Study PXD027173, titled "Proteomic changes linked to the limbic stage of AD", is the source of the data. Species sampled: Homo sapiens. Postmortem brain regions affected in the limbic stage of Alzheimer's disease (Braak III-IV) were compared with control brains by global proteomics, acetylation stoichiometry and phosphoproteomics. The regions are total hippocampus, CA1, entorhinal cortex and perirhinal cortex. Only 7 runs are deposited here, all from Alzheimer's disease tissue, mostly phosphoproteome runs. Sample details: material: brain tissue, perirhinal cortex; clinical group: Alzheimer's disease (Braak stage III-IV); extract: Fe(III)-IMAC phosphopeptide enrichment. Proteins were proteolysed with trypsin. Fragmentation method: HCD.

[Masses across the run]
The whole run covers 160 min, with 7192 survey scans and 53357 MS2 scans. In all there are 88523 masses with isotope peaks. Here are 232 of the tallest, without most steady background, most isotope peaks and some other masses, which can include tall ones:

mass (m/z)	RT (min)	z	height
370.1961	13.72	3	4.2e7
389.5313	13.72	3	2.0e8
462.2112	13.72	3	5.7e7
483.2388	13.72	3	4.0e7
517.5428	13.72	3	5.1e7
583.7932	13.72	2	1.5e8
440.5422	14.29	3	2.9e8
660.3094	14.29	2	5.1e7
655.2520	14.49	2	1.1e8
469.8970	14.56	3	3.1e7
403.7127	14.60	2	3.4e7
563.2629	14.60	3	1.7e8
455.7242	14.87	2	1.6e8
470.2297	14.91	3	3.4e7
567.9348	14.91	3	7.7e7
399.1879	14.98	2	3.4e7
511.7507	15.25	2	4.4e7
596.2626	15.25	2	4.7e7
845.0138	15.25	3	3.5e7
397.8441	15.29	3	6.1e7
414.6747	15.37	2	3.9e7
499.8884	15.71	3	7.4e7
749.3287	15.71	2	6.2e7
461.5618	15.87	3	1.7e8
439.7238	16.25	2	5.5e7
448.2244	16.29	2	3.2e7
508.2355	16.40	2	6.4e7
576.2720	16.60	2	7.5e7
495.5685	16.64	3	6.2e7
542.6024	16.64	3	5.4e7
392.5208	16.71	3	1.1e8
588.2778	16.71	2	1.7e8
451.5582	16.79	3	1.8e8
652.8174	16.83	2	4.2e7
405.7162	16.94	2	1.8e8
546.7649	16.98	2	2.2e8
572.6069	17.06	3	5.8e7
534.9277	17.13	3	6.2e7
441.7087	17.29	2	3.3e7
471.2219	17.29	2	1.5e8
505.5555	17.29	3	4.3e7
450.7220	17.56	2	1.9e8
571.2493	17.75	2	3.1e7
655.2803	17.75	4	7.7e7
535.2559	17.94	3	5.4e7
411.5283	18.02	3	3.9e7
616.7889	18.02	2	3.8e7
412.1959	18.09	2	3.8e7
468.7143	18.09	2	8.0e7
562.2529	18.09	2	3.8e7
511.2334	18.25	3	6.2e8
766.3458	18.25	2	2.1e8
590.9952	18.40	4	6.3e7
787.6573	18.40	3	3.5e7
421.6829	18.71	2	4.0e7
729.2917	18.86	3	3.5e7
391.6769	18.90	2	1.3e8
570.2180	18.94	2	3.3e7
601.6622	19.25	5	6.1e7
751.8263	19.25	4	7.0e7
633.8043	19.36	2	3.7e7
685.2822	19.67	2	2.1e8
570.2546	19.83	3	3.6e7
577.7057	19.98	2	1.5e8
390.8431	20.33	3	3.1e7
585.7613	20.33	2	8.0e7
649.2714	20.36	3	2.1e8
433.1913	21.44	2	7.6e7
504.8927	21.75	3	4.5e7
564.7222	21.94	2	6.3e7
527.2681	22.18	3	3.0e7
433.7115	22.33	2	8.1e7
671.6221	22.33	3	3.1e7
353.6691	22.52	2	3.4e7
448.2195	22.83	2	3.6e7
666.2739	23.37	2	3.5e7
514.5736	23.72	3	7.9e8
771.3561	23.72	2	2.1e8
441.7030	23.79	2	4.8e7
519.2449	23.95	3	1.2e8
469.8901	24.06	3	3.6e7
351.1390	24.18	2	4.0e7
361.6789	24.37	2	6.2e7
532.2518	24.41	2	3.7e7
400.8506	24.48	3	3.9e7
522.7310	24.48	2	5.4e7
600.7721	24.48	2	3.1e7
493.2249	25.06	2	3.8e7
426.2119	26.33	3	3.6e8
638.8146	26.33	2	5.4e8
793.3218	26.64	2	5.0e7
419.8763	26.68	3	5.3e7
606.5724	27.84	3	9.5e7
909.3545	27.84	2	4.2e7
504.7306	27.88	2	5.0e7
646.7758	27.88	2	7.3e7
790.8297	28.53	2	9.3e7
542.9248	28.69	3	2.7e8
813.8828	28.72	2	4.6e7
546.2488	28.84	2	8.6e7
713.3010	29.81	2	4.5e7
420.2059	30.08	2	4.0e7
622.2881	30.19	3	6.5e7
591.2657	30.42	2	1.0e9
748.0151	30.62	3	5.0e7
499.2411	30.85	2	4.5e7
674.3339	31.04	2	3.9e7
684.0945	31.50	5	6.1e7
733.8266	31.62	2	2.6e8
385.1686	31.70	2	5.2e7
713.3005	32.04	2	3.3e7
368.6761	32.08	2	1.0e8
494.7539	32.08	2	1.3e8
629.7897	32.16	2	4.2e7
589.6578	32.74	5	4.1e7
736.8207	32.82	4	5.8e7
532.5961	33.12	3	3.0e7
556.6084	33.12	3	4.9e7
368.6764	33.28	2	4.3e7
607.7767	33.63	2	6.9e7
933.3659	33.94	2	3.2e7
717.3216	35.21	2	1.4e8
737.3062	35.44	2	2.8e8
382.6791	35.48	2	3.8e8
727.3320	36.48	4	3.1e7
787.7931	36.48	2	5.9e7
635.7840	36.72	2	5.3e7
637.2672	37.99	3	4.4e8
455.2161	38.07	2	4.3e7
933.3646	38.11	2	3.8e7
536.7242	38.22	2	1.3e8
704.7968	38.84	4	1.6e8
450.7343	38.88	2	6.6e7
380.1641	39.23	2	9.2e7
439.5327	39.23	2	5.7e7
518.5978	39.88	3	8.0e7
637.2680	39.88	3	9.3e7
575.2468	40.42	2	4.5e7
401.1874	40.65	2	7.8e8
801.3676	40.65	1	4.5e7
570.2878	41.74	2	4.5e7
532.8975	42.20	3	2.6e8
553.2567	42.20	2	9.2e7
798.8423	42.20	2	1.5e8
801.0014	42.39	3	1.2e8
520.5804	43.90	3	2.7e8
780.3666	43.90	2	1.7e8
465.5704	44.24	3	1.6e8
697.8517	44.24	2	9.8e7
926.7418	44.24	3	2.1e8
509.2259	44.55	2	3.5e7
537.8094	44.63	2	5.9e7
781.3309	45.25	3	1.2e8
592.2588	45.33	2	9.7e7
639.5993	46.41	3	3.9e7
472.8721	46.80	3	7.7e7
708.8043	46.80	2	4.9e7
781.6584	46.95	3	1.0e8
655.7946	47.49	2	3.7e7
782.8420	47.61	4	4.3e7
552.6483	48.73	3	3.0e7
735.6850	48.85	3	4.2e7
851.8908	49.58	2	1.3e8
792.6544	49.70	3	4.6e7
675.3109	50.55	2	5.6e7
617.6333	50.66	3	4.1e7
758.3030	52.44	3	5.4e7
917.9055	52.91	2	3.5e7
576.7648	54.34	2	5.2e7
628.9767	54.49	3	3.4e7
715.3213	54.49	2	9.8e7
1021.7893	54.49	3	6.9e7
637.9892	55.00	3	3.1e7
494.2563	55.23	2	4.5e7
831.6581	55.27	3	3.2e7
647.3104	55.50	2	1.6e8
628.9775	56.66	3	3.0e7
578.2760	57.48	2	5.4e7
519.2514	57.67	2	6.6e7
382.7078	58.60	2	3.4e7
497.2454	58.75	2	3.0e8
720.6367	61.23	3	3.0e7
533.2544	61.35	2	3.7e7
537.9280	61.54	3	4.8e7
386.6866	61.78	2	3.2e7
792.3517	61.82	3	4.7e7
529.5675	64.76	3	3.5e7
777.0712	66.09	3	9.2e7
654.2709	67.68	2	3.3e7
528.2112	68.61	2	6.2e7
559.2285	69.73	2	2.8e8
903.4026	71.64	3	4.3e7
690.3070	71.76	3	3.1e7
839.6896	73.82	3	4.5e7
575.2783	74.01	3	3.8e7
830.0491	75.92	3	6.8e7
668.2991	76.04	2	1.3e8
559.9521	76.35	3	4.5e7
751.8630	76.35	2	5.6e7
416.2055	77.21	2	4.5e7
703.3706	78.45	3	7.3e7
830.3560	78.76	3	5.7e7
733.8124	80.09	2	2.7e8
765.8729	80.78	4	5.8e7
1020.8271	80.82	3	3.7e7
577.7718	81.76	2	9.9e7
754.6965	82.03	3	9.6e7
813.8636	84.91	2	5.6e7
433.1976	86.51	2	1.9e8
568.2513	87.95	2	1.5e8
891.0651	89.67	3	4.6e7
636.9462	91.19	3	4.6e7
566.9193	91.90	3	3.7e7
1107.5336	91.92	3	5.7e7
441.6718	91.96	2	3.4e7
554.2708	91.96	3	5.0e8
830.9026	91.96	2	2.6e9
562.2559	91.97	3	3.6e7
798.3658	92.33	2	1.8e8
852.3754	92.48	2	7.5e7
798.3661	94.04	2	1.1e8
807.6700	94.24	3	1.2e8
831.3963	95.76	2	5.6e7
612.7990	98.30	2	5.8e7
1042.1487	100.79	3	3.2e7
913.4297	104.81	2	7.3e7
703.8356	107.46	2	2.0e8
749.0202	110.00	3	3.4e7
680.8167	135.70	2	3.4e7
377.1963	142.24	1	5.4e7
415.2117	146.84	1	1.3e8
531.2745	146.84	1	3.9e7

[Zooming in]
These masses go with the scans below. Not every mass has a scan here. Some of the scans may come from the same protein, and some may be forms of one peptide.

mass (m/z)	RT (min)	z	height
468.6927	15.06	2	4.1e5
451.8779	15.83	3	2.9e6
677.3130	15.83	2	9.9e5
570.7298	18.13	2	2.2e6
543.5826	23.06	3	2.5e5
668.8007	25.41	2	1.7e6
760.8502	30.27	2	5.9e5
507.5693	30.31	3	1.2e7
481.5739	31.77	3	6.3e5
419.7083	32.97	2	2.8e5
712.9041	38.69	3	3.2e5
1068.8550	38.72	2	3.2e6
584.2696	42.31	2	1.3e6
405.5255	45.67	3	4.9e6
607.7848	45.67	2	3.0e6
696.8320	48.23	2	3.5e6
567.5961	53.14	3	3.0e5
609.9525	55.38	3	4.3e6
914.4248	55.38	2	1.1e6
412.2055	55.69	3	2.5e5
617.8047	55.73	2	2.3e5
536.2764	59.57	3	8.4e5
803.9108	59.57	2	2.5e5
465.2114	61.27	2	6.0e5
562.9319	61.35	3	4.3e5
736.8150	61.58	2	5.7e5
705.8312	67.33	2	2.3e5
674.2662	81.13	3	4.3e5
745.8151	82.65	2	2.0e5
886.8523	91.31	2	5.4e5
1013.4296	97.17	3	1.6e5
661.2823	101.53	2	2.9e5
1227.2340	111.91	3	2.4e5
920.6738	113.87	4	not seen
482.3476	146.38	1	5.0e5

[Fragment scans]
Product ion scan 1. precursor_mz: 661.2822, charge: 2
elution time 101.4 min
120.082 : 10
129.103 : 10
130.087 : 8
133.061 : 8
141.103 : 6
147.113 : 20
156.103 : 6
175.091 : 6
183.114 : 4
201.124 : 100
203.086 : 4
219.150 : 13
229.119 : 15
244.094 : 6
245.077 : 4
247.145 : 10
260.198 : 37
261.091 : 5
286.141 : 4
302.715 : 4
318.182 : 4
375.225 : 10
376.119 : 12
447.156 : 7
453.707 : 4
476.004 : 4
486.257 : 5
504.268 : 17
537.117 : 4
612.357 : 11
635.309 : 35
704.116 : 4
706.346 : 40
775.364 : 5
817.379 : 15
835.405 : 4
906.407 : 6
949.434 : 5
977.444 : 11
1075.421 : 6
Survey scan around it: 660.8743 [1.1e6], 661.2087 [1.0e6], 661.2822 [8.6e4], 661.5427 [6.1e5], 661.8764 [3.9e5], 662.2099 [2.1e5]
Leading candidate: VFAMS(ph)PEEFGK
Chance of being right: 0.99
What each peak is: 120.082 imm F; 129.103 y1-H2O; 130.087 y1-NH3; 147.113 y1; 219.150 a2; 247.145 b2; 318.182 b3; 453.707 y8-H3PO4^2; 706.346 y6; 775.364 y7-H3PO4; 906.407 y8-H3PO4; 977.444 y9-H3PO4; 1075.421 y9

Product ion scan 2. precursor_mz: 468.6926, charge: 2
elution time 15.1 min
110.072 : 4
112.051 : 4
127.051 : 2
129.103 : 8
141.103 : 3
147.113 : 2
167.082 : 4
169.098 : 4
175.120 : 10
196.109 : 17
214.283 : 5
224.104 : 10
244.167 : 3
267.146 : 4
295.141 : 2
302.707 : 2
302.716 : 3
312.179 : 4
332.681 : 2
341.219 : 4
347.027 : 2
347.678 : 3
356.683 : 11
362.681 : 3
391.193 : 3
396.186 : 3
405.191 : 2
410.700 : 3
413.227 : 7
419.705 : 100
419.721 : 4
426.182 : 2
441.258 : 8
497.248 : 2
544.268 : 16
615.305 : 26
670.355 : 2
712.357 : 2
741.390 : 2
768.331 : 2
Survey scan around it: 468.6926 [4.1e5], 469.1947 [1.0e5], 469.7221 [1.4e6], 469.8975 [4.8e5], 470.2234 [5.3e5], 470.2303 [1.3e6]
Leading candidate: GS(ph)PAMTHR
Chance of being right: 0.99
What each peak is: 110.072 imm H; 127.051 b2-H3PO4; 141.103 int. PA-CO; 169.098 int. PA; 175.120 y1; 224.104 b3-H3PO4; 295.141 b4-H3PO4; 312.179 y2; 347.678 y6-H2O^2; 356.683 y6^2; 391.193 y7-H3PO4^2; 413.227 y3; 419.705 parent-H3PO4^2; 426.182 b5-H3PO4; 544.268 y4; 615.305 y5; 712.357 y6

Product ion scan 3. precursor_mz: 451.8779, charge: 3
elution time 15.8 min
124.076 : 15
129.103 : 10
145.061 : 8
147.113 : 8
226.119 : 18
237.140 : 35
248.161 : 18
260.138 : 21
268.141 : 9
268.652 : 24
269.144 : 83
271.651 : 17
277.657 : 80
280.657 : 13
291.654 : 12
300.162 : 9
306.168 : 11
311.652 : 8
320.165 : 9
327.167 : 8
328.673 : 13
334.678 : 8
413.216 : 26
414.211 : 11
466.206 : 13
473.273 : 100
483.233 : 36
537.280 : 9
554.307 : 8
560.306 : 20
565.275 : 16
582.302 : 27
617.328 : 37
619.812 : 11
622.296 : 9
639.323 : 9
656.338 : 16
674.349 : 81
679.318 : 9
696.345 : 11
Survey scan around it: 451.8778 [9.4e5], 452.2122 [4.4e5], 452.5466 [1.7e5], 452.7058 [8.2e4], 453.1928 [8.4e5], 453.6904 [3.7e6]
Leading candidate: QRES(ph)VGGSPQTK
Chance of being right: 0.99
What each peak is: 129.103 y1-H2O; 145.061 int. GS; 147.113 y1; 226.119 int. PQ; 237.140 y4^2; 248.161 y2; 268.141 b2-NH3; 271.651 y5-H2O^2; 280.657 y5^2; 291.654 b5-H3PO4^2; 300.162 y6-H2O^2; 320.165 b6-H3PO4^2; 327.167 int. PQT; 328.673 y7-H2O^2; 414.211 b3; 473.273 y4; 483.233 b4-H3PO4; 560.306 y5; 582.302 b5-H3PO4; 617.328 y6; 639.323 b6-H3PO4; 656.338 y7-H2O; 674.349 y7; 696.345 b7-H3PO4

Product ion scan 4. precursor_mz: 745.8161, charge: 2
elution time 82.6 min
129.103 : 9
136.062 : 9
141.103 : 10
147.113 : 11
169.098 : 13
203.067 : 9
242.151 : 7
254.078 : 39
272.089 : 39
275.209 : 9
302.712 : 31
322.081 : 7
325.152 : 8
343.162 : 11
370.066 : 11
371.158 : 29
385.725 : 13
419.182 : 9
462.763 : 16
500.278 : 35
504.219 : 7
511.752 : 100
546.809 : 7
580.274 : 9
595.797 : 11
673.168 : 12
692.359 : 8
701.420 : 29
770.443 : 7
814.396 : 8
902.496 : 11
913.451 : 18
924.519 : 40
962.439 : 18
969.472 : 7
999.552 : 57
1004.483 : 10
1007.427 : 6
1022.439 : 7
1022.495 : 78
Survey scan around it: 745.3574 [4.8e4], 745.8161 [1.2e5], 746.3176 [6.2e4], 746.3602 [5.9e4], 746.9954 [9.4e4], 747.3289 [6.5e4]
Leading candidate: DSS(ph)VPGS(ph)PSSIVAK
Chance of being right: 0.85
What each peak is: 129.103 y1-H2O; 147.113 y1; 203.067 b2; 272.089 b3-H3PO4; 322.081 int. PGS(ph); 370.066 b3; 371.158 b4-H3PO4; 385.725 y8-H3PO4^2; 462.763 y10-H3PO4^2; 511.752 y10^2; 595.797 y12-H3PO4^2; 701.420 y7; 770.443 y8-H3PO4; 924.519 y10-H3PO4; 1004.483 y10-H2O; 1022.495 y10

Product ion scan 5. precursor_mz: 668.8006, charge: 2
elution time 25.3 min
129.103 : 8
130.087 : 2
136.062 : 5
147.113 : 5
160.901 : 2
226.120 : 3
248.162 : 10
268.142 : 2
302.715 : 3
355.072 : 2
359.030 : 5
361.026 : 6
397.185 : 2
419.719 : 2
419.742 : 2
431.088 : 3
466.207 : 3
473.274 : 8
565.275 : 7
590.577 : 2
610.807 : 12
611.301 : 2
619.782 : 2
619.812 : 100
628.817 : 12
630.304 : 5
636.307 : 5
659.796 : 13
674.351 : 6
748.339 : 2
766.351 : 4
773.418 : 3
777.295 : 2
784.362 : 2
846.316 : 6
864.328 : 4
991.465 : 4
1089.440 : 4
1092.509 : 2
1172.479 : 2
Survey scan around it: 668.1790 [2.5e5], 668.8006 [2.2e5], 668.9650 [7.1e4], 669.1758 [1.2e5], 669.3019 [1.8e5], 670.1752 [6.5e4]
Relative to scan 3, this peptide measures about 17.03 Da lighter. Recurring here: scan 3's y1, y2, y4 and y7. Shifted by that mass: that scan's b3 to 397.185.
Leading candidate: (pyro)-QRES(ph)VGGSPQTK
Chance of being right: 0.99
What each peak is: 129.103 y1-H2O; 130.087 y1-NH3; 147.113 y1; 226.120 int. PQ; 248.162 y2; 268.142 b2; 397.185 b3; 466.207 b4-H3PO4; 473.274 y4; 565.275 b5-H3PO4; 619.812 parent-H3PO4^2; 659.796 parent-H2O^2; 674.351 y7; 766.351 b8-H3PO4; 773.418 y8; 777.295 b7; 846.316 b8-H2O; 864.328 b8; 991.465 b10-H3PO4; 1089.440 b10; 1092.509 b11-H3PO4; 1172.479 b11-H2O

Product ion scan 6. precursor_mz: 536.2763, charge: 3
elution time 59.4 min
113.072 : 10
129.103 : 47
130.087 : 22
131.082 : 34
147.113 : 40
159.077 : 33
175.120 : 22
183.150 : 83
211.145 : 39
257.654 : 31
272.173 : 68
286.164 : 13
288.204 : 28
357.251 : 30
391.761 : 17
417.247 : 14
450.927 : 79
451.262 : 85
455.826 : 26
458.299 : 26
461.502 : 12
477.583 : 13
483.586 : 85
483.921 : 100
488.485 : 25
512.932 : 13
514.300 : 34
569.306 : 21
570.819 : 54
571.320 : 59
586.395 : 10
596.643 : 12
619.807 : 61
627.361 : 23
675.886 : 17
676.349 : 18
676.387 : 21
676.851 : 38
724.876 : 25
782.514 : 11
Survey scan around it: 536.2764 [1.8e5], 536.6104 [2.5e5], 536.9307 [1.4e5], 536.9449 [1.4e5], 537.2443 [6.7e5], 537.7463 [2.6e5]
Leading candidate: ASPLSSDS(ph)PVKTPIK
Chance of being right: 0.50
Close rivals: ASPLS(ph)SDSPVKTPIK 0.25; ASPLSS(ph)DSPVKTPIK 0.25
Localization is not certain.
What each peak is, assuming the first: 129.103 y1-H2O; 130.087 y1-NH3; 131.082 a2; 147.113 y1; 159.077 b2; 357.251 y3; 391.761 y7^2; 458.299 y4; 483.586 y13^3; 483.921 y13^3 iso1; 570.819 y11-H3PO4^2; 571.320 y11-H3PO4^2 iso1; 586.395 y5; 619.807 y11^2; 627.361 y12-H3PO4^2; 675.886 y13-H3PO4^2; 676.349 y12^2; 676.387 y13-H3PO4^2 iso1; 724.876 y13^2; 782.514 y7

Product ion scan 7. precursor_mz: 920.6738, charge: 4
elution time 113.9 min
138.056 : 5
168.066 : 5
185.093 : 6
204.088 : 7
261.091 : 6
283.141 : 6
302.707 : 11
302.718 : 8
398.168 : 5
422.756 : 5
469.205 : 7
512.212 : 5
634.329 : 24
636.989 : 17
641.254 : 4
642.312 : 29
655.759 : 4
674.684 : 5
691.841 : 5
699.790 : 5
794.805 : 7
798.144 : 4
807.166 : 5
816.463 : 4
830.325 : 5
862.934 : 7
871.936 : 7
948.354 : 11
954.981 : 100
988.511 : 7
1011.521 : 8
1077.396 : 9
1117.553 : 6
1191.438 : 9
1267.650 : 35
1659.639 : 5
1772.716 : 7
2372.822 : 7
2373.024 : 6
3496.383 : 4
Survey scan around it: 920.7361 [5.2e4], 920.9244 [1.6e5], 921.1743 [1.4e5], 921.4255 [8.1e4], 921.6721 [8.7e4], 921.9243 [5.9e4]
Leading candidate: MEPPS(ph)PTQEGGPGQNALPSTQLDPGGALMAHESGLK
Chance of being right: 0.80
Close rivals: MEPPSPT(ph)QEGGPGQNALPSTQLDPGGALMAHESGLK 0.05
Localization is not certain.
What each peak is, assuming the first: 185.093 int. PS; 261.091 b2; 283.141 int. PGQ; 634.329 y13^2; 636.989 y19^3; 642.312 int. PSTQLD; 674.684 y20^3; 691.841 y14^2; 862.934 y17^2; 948.354 b8; 954.981 y19^2; 1011.521 y20^2; 1077.396 b9; 1191.438 b11; 1267.650 y13

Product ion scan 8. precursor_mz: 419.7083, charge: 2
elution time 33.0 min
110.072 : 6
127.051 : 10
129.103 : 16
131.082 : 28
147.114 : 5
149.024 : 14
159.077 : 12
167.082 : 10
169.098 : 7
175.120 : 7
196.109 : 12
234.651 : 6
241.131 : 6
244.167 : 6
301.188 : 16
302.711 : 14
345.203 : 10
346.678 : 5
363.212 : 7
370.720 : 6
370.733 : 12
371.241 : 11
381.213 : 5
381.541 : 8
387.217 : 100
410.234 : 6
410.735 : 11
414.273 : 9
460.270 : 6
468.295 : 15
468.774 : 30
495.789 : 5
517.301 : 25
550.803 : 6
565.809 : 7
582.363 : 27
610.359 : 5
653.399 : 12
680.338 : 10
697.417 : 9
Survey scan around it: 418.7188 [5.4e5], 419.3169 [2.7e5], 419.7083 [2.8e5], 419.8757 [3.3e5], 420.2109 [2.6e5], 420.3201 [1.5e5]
Leading candidate: SAS(ph)VLGPK
Chance of being right: 0.99
What each peak is: 129.103 y1-H2O; 131.082 a2; 147.114 y1; 159.077 b2; 244.167 y2; 301.188 y3; 370.720 parent-H3PO4^2; 414.273 y4; 582.363 y6-H3PO4; 653.399 y7-H3PO4; 680.338 y6

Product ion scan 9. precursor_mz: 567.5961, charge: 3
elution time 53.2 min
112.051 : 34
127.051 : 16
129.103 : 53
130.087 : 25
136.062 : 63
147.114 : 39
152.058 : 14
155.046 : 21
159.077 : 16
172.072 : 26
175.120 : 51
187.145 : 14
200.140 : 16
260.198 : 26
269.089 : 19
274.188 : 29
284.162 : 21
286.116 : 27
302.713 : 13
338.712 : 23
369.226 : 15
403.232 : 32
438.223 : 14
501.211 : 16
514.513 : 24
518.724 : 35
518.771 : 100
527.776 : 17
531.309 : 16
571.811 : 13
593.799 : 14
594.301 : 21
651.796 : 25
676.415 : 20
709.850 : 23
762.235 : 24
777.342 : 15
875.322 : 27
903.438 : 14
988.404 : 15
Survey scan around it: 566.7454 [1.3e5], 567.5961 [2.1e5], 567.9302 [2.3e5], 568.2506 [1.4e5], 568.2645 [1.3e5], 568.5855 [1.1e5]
Leading candidate: GNNLSTISDTS(ph)PMKR
Chance of being right: 0.55
Close rivals: GNNLSTIS(ph)DTSPMKR 0.25; GNNLSTISDT(ph)SPMKR 0.10
Localization is not certain.
What each peak is, assuming the first: 155.046 b2-NH3; 172.072 b2; 175.120 y1; 269.089 b3-NH3; 286.116 b3; 501.211 y8^2; 531.309 y4; 651.796 y11^2; 903.438 y8-H3PO4

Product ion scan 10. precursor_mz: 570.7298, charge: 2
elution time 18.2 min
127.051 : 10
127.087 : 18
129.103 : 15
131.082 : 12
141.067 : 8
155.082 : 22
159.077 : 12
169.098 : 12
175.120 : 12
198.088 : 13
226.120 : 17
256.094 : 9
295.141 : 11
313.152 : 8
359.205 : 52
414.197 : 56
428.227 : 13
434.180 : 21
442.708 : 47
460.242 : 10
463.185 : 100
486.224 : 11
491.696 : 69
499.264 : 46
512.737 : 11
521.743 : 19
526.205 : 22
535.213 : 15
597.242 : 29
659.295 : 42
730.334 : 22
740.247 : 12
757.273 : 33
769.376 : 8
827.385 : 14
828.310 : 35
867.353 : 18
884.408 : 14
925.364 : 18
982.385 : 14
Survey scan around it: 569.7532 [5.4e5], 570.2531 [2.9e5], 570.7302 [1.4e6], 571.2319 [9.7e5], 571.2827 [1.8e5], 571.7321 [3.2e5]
Leading candidate: ASGPAC(cam)AS(ph)PSR
Chance of being right: 0.98
What each peak is: 127.087 int. GP-CO; 131.082 a2; 141.067 b2-H2O; 155.082 int. GP; 159.077 b2; 169.098 int. PA; 175.120 y1; 198.088 b3-H2O; 226.120 int. GPA; 295.141 b4-H2O; 313.152 b4; 359.205 y3; 414.197 y8-H3PO4^2; 428.227 y4-H3PO4; 442.708 y9-H3PO4^2; 463.185 y8^2; 486.224 y10-H3PO4^2; 491.696 y9^2; 499.264 y5-H3PO4; 521.743 parent-H3PO4^2; 526.205 y4; 535.213 y10^2; 597.242 y5; 659.295 y6-H3PO4; 730.334 y7-H3PO4; 740.247 y6-NH3; 757.273 y6; 827.385 y8-H3PO4; 828.310 y7; 884.408 y9-H3PO4; 925.364 y8; 982.385 y9

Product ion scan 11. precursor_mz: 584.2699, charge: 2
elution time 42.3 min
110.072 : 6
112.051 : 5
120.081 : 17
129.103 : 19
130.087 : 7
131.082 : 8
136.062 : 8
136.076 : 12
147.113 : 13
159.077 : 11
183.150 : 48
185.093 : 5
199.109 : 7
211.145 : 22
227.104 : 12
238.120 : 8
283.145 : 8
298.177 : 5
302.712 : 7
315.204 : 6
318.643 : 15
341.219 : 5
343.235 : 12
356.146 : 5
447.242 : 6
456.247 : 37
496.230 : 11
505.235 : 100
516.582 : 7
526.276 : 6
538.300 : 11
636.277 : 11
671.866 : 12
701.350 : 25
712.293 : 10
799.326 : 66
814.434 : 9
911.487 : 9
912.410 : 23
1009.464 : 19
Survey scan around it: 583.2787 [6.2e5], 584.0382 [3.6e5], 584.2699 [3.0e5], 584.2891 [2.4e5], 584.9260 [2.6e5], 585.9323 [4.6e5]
Leading candidate: ASPLSSDS(ph)PVK
Chance of being right: 0.70
Close rivals: ASPLS(ph)SDSPVK 0.15; ASPLSS(ph)DSPVK 0.10
Localization is not certain.
What each peak is, assuming the first: 129.103 y1-H2O; 130.087 y1-NH3; 131.082 a2; 147.113 y1; 159.077 b2; 183.150 int. PL-CO; 185.093 int. SP; 211.145 int. PL; 238.120 b3-H2O; 298.177 int. SPL; 343.235 y3; 456.247 b5; 496.230 y9-H2O^2; 505.235 y9^2; 701.350 y7-H3PO4; 712.293 y6; 799.326 y7; 814.434 y8-H3PO4; 911.487 y9-H3PO4; 912.410 y8; 1009.464 y9

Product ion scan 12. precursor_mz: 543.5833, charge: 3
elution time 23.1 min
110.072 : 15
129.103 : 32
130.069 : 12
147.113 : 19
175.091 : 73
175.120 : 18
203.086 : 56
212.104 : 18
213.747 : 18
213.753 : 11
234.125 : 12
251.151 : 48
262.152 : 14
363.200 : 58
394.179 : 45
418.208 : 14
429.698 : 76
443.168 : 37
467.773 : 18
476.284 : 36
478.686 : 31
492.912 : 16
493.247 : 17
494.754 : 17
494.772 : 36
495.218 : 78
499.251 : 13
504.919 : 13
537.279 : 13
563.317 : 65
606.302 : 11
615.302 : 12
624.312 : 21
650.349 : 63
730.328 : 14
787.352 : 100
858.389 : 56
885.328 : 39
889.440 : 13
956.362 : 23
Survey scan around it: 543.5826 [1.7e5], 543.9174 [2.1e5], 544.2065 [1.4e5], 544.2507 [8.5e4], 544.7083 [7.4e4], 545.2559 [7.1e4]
Leading candidate: LHQSASSS(ph)TSSLSTR
Chance of being right: 0.40
Close rivals: LHQSASS(ph)STSSLSTR 0.40; LHQSASSST(ph)SSLSTR 0.10
Localization is not certain.
What each peak is, assuming the first: 110.072 imm H; 175.120 y1; 251.151 b2; 363.200 y3; 476.284 y4; 537.279 b5; 563.317 y5; 606.302 b6-H2O; 624.312 b6; 650.349 y6

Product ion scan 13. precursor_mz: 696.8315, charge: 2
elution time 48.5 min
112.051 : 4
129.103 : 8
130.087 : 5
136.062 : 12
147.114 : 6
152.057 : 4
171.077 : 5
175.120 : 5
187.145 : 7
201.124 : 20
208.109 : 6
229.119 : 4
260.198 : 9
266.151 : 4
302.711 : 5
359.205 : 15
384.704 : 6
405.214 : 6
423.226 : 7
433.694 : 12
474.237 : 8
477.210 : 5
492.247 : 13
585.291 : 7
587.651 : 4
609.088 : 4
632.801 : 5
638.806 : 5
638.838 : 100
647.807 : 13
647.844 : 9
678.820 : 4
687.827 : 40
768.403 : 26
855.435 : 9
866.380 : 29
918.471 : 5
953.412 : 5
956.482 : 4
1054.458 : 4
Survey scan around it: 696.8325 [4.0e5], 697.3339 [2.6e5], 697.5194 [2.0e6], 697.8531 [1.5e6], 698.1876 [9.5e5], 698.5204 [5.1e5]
Leading candidate: QPLTSPGS(ph)VSPSR
Chance of being right: 0.99
What each peak is: 175.120 y1; 208.109 b2-H2O; 359.205 y3; 384.704 y8-H3PO4^2; 423.226 b4-NH3; 433.694 y8^2; 477.210 y9^2; 632.801 y12^2; 647.844 parent-H3PO4^2; 687.827 parent-H2O^2; 768.403 y8-H3PO4; 855.435 y9-H3PO4; 866.380 y8; 953.412 y9; 956.482 y10-H3PO4; 1054.458 y10

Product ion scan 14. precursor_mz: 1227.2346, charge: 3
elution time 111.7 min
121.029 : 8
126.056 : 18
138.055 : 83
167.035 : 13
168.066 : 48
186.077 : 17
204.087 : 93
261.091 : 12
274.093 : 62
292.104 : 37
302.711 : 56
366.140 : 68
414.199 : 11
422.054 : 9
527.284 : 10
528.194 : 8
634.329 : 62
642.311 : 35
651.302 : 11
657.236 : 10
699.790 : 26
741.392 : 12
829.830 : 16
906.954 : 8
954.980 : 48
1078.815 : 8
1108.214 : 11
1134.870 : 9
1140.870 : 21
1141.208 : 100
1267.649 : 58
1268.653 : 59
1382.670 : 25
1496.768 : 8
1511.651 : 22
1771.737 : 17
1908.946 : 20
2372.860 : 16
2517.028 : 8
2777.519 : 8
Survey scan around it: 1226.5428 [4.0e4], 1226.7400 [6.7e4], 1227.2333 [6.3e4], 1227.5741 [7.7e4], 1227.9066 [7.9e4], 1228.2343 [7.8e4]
Leading candidate: MEPPS(ph)PTQEGGPGQNALPSTQLDPGGALMAHESGLK
Chance of being right: 0.50
Close rivals: MEPPSPT(ph)QEGGPGQNALPSTQLDPGGALMAHESGLK 0.05
Localization is not certain.
What each peak is, assuming the first: 261.091 b2; 414.199 int. PSTQ; 527.284 int. PSTQL; 634.329 y13^2; 642.311 int. PSTQLD; 741.392 y7; 954.980 y19^2; 1267.649 y13; 1268.653 y13 iso1; 1382.670 y14; 1771.737 b17; 1908.946 y19

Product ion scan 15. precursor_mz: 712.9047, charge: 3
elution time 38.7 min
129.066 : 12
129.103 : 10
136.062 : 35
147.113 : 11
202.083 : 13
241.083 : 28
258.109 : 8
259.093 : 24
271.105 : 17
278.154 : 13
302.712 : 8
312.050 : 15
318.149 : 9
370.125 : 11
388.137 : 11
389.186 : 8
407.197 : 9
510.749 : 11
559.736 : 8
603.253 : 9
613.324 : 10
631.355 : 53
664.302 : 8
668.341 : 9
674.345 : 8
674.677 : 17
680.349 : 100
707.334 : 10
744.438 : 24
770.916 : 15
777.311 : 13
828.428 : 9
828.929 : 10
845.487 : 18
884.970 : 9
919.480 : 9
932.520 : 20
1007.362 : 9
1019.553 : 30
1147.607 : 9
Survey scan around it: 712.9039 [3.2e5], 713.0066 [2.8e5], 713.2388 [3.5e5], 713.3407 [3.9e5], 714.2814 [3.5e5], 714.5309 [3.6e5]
Leading candidate: GAEEEEEEEDDDS(ph)GEEMK
Chance of being right: 0.90
What each peak is: 129.066 b2; 129.103 y1-H2O; 147.113 y1; 258.109 b3; 278.154 y2; 389.186 y3-H2O; 407.197 y3; 777.311 y7-H3PO4; 1007.362 y9-H3PO4

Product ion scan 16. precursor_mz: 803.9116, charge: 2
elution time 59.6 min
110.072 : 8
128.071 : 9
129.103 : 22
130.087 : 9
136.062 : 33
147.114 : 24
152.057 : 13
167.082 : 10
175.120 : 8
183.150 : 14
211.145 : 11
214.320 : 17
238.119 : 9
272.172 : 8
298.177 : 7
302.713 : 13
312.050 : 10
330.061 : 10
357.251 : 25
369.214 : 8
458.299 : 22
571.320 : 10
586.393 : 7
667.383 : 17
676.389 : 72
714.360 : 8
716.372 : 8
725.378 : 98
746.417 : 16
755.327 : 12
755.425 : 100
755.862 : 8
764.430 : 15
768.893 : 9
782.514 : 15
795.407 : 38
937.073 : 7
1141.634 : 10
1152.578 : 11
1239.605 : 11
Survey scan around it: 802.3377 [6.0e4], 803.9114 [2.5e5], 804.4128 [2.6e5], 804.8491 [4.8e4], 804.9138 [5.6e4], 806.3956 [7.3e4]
Leading candidate: ASPLSSDS(ph)PVKTPIK
Chance of being right: 0.50
Close rivals: ASPLSS(ph)DSPVKTPIK 0.25; ASPLS(ph)SDSPVKTPIK 0.10
Localization is not certain.
What each peak is, assuming the first: 129.103 y1-H2O; 130.087 y1-NH3; 147.114 y1; 238.119 b3-H2O; 298.177 int. SPL; 357.251 y3; 369.214 b4; 458.299 y4; 586.393 y5; 782.514 y7

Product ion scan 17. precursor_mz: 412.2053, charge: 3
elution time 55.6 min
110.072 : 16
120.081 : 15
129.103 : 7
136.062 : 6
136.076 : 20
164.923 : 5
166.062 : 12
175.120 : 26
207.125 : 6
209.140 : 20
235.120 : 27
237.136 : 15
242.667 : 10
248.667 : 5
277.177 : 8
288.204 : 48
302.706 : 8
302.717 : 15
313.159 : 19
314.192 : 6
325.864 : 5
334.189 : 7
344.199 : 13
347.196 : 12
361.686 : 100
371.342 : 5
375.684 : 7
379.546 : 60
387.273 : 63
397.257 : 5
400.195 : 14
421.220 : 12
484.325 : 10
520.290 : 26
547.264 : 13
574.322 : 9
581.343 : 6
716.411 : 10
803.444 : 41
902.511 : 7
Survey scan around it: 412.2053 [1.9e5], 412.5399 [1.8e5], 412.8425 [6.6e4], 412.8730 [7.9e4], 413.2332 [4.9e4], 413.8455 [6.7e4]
Leading candidate: PHVSYS(ph)PVIR
Chance of being right: 0.99
What each peak is: 110.072 imm H; 136.076 imm Y; 175.120 y1; 207.125 a2; 209.140 int. HV-CO; 235.120 b2; 237.136 int. HV; 242.667 y4^2; 277.177 y5-H3PO4^2; 288.204 y2; 334.189 b3; 375.684 b7-H3PO4^2; 379.546 parent-H3PO4^3; 387.273 y3; 421.220 b4; 484.325 y4; 520.290 y9-H3PO4^2; 716.411 y6-H3PO4; 803.444 y7-H3PO4; 902.511 y8-H3PO4

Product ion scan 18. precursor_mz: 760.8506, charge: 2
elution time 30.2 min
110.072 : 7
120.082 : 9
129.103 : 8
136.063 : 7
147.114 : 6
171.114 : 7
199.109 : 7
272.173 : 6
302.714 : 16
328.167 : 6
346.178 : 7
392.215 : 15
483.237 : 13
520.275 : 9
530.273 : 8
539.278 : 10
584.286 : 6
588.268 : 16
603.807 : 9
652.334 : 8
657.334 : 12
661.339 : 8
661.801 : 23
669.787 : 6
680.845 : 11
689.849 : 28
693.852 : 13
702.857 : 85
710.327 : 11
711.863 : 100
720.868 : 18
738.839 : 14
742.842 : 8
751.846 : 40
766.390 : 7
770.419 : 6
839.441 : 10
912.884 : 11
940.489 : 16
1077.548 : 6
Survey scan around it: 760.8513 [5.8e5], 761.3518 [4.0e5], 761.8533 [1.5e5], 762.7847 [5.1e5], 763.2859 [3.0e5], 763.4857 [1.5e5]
Leading candidate: TPFHTS(ph)LHQGTSK
Chance of being right: 0.98
What each peak is: 110.072 imm H; 120.082 imm F; 129.103 y1-H2O; 147.114 y1; 171.114 a2; 199.109 b2; 328.167 b3-H2O; 346.178 b3; 392.215 y4; 483.237 b4; 520.275 y5; 539.278 y10-H3PO4^2; 584.286 b5; 588.268 y10^2; 657.334 y6; 661.339 y12-H3PO4^2; 661.801 y11^2; 710.327 y12^2; 711.863 parent-H3PO4^2; 751.846 parent-H2O^2; 766.390 b7-H3PO4; 770.419 y7; 839.441 y8-H3PO4; 940.489 y9-H3PO4; 1077.548 y10-H3PO4

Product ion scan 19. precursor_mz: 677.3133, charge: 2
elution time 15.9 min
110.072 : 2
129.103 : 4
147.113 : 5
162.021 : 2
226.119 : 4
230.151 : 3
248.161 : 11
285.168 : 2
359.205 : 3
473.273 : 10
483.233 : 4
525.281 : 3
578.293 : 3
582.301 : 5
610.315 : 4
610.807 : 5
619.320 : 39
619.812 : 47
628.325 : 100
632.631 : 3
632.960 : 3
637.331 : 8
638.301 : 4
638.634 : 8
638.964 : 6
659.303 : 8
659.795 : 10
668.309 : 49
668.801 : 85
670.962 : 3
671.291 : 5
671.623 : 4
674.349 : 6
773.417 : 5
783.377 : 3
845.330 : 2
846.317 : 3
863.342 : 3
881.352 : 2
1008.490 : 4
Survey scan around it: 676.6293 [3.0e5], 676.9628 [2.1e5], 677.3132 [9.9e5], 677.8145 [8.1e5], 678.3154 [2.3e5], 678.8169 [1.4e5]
Same neutral mass as scan 3, in a different charge state and at about the same time. Recurring here: scan 3's y1, y2, y4 and y7.
Leading candidate: QRES(ph)VGGSPQTK
Chance of being right: 0.99
What each peak is: 129.103 y1-H2O; 147.113 y1; 226.119 int. PQ; 230.151 y2-H2O; 248.161 y2; 285.168 b2; 473.273 y4; 483.233 b4-H3PO4; 582.301 b5-H3PO4; 628.325 parent-H3PO4^2; 668.309 parent-H2O^2; 668.801 parent-NH3^2; 674.349 y7; 773.417 y8; 783.377 b8-H3PO4; 863.342 b8-H2O; 881.352 b8; 1008.490 b10-H3PO4

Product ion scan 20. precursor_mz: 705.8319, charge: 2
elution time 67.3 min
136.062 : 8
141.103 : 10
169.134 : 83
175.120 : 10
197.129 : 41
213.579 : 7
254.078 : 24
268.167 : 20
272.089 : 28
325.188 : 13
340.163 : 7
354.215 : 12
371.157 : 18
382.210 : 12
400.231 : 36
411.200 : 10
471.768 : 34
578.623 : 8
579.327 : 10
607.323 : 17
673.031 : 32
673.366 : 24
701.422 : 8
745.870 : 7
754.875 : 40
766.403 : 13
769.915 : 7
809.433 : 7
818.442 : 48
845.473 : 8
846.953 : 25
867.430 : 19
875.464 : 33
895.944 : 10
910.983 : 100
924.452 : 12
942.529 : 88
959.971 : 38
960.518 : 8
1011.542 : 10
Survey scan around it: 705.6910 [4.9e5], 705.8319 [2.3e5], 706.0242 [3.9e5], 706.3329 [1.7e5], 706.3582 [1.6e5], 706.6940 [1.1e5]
Against scan 4, the neutral mass is about 79.97 Da lighter. Shared peaks include scan 4's y7. Moved by the same mass, divided by the ion's charge: scan 4's y10 to 942.529, y10^2 to 471.768.
Leading candidate: DS(ph)SVPGSPSSIVAK
Chance of being right: 0.60
Close rivals: DSS(ph)VPGSPSSIVAK 0.30
Localization is not certain.
What each peak is, assuming the first: 272.089 b3-H3PO4; 371.157 b4-H3PO4; 471.768 y10^2; 701.422 y7; 845.473 y9; 942.529 y10

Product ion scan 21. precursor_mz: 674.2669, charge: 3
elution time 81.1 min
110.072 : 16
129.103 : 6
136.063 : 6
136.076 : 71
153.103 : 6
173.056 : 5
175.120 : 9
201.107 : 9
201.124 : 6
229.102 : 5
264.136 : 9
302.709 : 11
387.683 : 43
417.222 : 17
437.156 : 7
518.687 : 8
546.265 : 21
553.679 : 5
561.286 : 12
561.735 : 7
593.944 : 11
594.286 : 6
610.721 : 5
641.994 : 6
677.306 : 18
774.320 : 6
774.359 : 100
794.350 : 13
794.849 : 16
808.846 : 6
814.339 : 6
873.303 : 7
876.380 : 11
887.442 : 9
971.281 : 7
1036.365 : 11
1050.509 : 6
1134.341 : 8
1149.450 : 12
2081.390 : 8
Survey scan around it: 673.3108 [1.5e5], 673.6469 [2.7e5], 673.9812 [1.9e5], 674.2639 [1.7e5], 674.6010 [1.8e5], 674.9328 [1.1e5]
Leading candidate: DGYS(ph)DSEHYLPMEGQGR
Chance of being right: 0.55
Close rivals: DGYSDS(ph)EHYLPMEGQGR 0.45
Localization is not certain.
What each peak is, assuming the first: 110.072 imm H; 136.076 imm Y; 173.056 b2; 175.120 y1; 201.107 int. PM-CO; 229.102 int. PM; 387.683 y7^2; 417.222 y4; 437.156 b8-H3PO4^2; 518.687 b9-H3PO4^2; 546.265 y5; 594.286 y10^2; 677.306 y6; 774.359 y7; 794.350 y14-H3PO4^2; 794.849 y14-H3PO4^2 iso1; 873.303 b8-H3PO4; 887.442 y8; 971.281 b8; 1036.365 b9-H3PO4; 1050.509 y9; 1134.341 b9; 1149.450 b10-H3PO4

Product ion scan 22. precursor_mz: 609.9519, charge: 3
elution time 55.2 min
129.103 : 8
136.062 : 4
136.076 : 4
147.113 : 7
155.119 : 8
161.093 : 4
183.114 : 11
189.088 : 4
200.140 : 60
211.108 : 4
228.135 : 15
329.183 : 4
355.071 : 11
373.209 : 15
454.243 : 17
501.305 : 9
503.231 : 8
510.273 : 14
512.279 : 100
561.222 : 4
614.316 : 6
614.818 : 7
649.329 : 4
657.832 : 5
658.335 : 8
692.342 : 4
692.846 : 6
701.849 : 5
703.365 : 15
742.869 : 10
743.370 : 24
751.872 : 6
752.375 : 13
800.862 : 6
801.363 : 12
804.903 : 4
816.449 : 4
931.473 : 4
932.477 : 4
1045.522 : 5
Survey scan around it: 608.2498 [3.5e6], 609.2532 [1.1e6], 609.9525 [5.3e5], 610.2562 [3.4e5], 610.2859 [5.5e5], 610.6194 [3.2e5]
Leading candidate: NLTSSS(ph)LNDISDKPEK
Chance of being right: 0.85
Close rivals: NLTSS(ph)SLNDISDKPEK 0.10
Localization is not certain.
What each peak is, assuming the first: 129.103 y1-H2O; 147.113 y1; 200.140 a2; 211.108 b2-NH3; 228.135 b2; 329.183 b3; 373.209 y3; 501.305 y4; 614.316 y11-H3PO4^2; 614.818 y11-H3PO4^2 iso1; 657.832 y12-H3PO4^2; 658.335 y12-H3PO4^2 iso1; 703.365 y6; 751.872 y14-H3PO4^2; 800.862 y14^2; 816.449 y7; 931.473 y8; 932.477 y8 iso1; 1045.522 y9

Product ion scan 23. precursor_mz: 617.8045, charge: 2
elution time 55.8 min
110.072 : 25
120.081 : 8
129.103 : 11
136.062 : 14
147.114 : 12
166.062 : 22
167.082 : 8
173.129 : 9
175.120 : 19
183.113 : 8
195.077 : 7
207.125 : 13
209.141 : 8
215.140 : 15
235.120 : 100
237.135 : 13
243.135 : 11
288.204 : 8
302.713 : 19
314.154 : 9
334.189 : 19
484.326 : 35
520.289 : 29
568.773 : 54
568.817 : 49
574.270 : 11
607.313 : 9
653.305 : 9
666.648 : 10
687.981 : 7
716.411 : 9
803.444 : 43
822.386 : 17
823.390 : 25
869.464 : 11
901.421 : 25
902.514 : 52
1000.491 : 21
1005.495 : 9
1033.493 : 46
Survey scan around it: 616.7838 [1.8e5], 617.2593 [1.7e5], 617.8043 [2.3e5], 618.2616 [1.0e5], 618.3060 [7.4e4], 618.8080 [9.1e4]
Same neutral mass as scan 17, at another charge and at about the same time. Recurring here: scan 17's b2, b3, y1, y2 and y4.
Leading candidate: PHVSYS(ph)PVIR
Chance of being right: 0.95
What each peak is: 110.072 imm H; 175.120 y1; 207.125 a2; 209.141 int. HV-CO; 235.120 b2; 237.135 int. HV; 288.204 y2; 334.189 b3; 484.326 y4; 520.289 y9-H3PO4^2; 568.817 parent-H3PO4^2; 653.305 b6-H3PO4; 716.411 y6-H3PO4; 803.444 y7-H3PO4; 901.421 y7; 902.514 y8-H3PO4; 1000.491 y8

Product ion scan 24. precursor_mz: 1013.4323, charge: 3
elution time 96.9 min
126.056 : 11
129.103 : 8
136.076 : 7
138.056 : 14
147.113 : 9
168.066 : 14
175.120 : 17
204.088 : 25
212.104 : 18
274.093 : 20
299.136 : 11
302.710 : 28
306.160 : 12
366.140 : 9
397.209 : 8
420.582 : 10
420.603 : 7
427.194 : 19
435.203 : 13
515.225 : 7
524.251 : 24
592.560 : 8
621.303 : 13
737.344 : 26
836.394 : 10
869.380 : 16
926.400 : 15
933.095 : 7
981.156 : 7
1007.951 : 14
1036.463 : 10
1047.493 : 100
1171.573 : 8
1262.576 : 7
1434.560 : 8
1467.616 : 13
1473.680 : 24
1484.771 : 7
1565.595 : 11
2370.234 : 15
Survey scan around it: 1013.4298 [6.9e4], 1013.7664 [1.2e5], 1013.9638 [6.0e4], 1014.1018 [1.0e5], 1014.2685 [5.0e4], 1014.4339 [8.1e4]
Leading candidate: TGTWS(ph)PEQGPPTDMPNSQPNSQSVEMR
Chance of being right: 0.75
Close rivals: TGT(ph)WSPEQGPPTDMPNSQPNSQSVEMR 0.10; T(ph)GTWSPEQGPPTDMPNSQPNSQSVEMR 0.05
Localization is not certain.
What each peak is, assuming the first: 175.120 y1; 212.104 int. PN; 299.136 int. PNS; 306.160 y2; 427.194 int. PNSQ; 435.203 y3; 515.225 b5-H3PO4; 524.251 y9^2; 621.303 y5; 737.344 y13^2; 836.394 y7; 869.380 b8-H3PO4; 926.400 b9-H3PO4; 1007.951 y18^2; 1036.463 y19^2; 1047.493 y9; 1262.576 y11; 1434.560 b13; 1467.616 b14-H3PO4; 1473.680 y13; 1565.595 b14

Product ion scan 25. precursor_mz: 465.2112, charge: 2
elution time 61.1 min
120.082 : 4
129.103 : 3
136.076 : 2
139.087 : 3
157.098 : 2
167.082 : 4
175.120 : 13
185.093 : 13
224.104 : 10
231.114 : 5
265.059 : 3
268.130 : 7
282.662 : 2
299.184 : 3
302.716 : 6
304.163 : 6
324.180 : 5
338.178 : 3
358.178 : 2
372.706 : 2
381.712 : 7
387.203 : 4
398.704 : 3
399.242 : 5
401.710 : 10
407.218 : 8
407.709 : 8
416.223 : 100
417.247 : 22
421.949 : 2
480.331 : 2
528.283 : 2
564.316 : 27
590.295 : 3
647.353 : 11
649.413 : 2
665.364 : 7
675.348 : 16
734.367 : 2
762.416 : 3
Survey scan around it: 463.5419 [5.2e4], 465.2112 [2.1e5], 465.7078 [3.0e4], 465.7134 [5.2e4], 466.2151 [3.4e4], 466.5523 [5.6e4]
Leading candidate: S(ph)PTFLER
Chance of being right: 0.99
What each peak is: 120.082 imm F; 167.082 b2-H3PO4; 175.120 y1; 265.059 b2; 268.130 b3-H3PO4; 282.662 y4^2; 304.163 y2; 324.180 y5-H2O^2; 372.706 y6-H2O^2; 381.712 y6^2; 416.223 parent-H3PO4^2; 417.247 y3; 528.283 b5-H3PO4; 564.316 y4; 647.353 y5-H2O; 665.364 y5; 762.416 y6

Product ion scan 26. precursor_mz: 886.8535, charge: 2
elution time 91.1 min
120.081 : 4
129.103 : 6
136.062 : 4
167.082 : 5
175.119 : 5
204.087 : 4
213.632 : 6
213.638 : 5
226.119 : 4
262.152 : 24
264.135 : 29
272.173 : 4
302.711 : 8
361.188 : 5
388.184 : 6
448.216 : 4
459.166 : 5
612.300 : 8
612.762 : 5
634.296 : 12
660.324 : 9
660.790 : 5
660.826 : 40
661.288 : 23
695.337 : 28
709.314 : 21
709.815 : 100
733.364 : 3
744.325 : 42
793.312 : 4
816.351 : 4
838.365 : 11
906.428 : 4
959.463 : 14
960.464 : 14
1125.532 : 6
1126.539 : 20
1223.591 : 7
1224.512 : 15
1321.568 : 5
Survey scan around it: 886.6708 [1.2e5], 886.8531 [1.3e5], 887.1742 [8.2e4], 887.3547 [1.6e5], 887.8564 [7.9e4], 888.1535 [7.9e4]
Leading candidate: STS(ph)PPPS(ph)PEVWADSR
Chance of being right: 0.45
Close rivals: S(ph)TSPPPS(ph)PEVWADSR 0.40; ST(ph)SPPPS(ph)PEVWADSR 0.10
Localization is not certain.
What each peak is, assuming the first: 175.119 y1; 262.152 y2; 448.216 y4; 634.296 y5; 660.324 y12-H3PO4^2; 660.790 y11^2; 709.314 y12^2; 733.364 y6; 959.463 y8; 960.464 y8 iso1; 1125.532 y10-H3PO4

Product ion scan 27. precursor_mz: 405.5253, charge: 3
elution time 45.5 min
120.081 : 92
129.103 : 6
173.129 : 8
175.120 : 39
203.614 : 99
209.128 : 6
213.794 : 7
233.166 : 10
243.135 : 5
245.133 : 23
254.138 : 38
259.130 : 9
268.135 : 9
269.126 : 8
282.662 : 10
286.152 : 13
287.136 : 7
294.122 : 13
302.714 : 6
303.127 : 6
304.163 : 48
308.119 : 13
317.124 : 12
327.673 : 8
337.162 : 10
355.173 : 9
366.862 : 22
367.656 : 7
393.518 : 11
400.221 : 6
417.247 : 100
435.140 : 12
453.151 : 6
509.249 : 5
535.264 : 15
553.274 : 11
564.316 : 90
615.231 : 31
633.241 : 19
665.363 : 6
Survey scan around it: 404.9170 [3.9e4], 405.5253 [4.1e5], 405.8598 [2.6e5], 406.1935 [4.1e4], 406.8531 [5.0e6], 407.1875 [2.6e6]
Against scan 25, the neutral mass is about 285.15 Da heavier. Shared peaks include that scan's y1, y2, y3, y4, y4^2 and y5.
Leading candidate: ERS(ph)PTFLER
Chance of being right: 0.99
What each peak is: 120.081 imm F; 175.120 y1; 209.128 y3^2; 243.135 int. LE; 269.126 b2-NH3; 282.662 y4^2; 286.152 b2; 287.136 y2-NH3; 304.163 y2; 317.124 b5-H2O^2; 355.173 b3-H3PO4; 400.221 y3-NH3; 417.247 y3; 435.140 b3-H2O; 453.151 b3; 553.274 b5-H3PO4; 564.316 y4; 633.241 b5-H2O; 665.363 y5

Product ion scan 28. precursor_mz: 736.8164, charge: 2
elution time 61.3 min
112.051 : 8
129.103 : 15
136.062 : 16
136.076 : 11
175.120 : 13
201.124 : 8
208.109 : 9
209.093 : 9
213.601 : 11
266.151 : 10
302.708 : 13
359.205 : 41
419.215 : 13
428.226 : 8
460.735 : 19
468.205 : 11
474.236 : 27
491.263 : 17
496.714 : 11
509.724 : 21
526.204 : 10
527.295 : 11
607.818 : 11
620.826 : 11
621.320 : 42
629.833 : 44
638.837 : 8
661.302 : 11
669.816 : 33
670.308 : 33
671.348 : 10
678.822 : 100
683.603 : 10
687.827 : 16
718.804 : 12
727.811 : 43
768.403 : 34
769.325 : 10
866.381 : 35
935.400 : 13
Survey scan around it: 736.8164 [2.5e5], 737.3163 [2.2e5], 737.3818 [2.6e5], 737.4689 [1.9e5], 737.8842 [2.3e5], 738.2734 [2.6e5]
Compared with scan 13, the neutral mass is about 79.97 Da heavier. Recurring here: scan 13's y1, y3 and y8.
Leading candidate: QPLTS(ph)PGSVS(ph)PSR
Chance of being right: 0.98
What each peak is: 175.120 y1; 208.109 b2-H2O; 209.093 b2-NH3; 359.205 y3; 428.226 y4-H3PO4; 468.205 y9-H3PO4^2; 526.204 y4; 527.295 y5-H3PO4; 671.348 y7-H3PO4; 687.827 parent-H3PO4^2; 727.811 parent-H2O^2; 768.403 y8-H3PO4; 769.325 y7; 866.381 y8; 935.400 y9-H3PO4

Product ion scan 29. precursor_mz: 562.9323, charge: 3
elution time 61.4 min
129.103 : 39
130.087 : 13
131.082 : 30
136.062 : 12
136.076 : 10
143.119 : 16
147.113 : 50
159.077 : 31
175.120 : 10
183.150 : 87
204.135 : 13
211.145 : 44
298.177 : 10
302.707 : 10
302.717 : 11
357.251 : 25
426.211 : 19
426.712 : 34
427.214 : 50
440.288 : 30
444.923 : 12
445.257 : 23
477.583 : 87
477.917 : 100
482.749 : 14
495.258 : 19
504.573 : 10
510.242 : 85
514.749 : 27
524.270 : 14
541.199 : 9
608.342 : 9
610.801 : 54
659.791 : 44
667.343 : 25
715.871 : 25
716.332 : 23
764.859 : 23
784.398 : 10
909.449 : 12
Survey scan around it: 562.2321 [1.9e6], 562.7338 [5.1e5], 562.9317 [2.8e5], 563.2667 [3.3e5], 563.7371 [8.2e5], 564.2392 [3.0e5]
Leading candidate: ASPLSSDS(ph)PVKT(ph)PIK
Chance of being right: 0.55
Close rivals: ASPLSS(ph)DSPVKT(ph)PIK 0.15; ASPLS(ph)SDSPVKT(ph)PIK 0.15
Localization is not certain.
What each peak is, assuming the first: 129.103 y1-H2O; 130.087 y1-NH3; 131.082 a2; 147.113 y1; 159.077 b2; 298.177 int. SPL; 357.251 y3; 440.288 y4-H3PO4; 510.242 y13^3; 610.801 y11-H3PO4^2; 659.791 y11^2; 667.343 y12-H3PO4^2; 715.871 y13-H3PO4^2; 716.332 y12^2; 764.859 y13^2

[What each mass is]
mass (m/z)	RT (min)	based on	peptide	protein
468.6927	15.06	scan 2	GS(ph)PAMTHR	SLC4A4
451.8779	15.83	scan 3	QRES(ph)VGGSPQTK	DMTN
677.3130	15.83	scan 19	QRES(ph)VGGSPQTK	DMTN
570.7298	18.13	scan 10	ASGPAC(cam)AS(ph)PSR	CACNA1A
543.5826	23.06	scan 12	LHQSASSS(ph)TSSLSTR (site uncertain)	ARHGEF11
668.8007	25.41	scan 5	(pyro)-QRES(ph)VGGSPQTK	DMTN
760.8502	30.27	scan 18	TPFHTS(ph)LHQGTSK	DMTN
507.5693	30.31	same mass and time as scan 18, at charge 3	TPFHTS(ph)LHQGTSK	DMTN
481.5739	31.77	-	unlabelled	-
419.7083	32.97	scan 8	SAS(ph)VLGPK	CACNA1A
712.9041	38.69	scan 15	GAEEEEEEEDDDS(ph)GEEMK	DMTN
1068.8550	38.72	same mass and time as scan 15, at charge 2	GAEEEEEEEDDDS(ph)GEEMK	DMTN
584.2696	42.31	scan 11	ASPLSSDS(ph)PVK (site uncertain)	C2CD2
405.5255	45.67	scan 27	ERS(ph)PTFLER	SLC4A4
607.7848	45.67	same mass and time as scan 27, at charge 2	ERS(ph)PTFLER	SLC4A4
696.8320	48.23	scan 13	QPLTSPGS(ph)VSPSR	DMTN
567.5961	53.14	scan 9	GNNLSTISDTS(ph)PMKR (site uncertain)	CACNA1A
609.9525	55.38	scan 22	NLTSSS(ph)LNDISDKPEK (site uncertain)	SLC4A4
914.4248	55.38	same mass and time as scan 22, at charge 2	NLTSSS(ph)LNDISDKPEK (site uncertain)	SLC4A4
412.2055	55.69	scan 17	PHVSYS(ph)PVIR	CACNA1A
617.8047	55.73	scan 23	PHVSYS(ph)PVIR	CACNA1A
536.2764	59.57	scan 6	ASPLSSDS(ph)PVKTPIK (site uncertain)	C2CD2
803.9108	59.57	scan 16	ASPLSSDS(ph)PVKTPIK (site uncertain)	C2CD2
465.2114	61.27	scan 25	S(ph)PTFLER	SLC4A4
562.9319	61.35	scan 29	ASPLSSDS(ph)PVKT(ph)PIK (site uncertain)	C2CD2
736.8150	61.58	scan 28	QPLTS(ph)PGSVS(ph)PSR	DMTN
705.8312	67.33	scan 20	DS(ph)SVPGSPSSIVAK (site uncertain)	DMTN
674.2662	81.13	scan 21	DGYS(ph)DSEHYLPMEGQGR (site uncertain)	CACNA1A
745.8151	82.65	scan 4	DSS(ph)VPGS(ph)PSSIVAK	DMTN
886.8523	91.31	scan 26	STS(ph)PPPS(ph)PEVWADSR (site uncertain)	DMTN
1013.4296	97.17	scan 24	TGTWS(ph)PEQGPPTDMPNSQPNSQSVEMR (site uncertain)	CACNA1A
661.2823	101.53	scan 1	VFAMS(ph)PEEFGK	DMTN
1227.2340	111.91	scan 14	MEPPS(ph)PTQEGGPGQNALPSTQLDPGGALMAHESGLK (uncertain)	CACNA1A, if the peptide is right
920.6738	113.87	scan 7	MEPPS(ph)PTQEGGPGQNALPSTQLDPGGALMAHESGLK (site uncertain)	CACNA1A
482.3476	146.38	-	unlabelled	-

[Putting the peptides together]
- Scans 1, 3, 4, 5, 13, 15, 18, 19, 20, 26 and 28: 7 peptides of Dematin (DMTN, Q08495). These scans cover residues 7-33, 90-104, 149-160, 214-231, 274-286 and 379-389 of its 405 residues.
- Scans 2, 22, 25 and 27: 4 peptides of Electrogenic sodium bicarbonate cotransporter 1 (SLC4A4, Q9Y6R1). These scans cover residues 244-267 and 1067-1075 of its 1079 residues.
- Scans 6, 11, 16 and 29: 2 peptides of C2 domain-containing protein 2 (C2CD2, Q9Y426). These scans cover residues 434-448 of its 696 residues.
- Scans 7, 8, 9, 10, 17, 21, 23 and 24: 7 peptides of Voltage-dependent P/Q-type calcium channel subunit alpha-1A (CACNA1A, O00555). These scans cover residues 1990-2025, 2042-2068, 2073-2089, 2109-2131, 2295-2304 and 2457-2467 of its 2506 residues. Scan 14 may belong here too.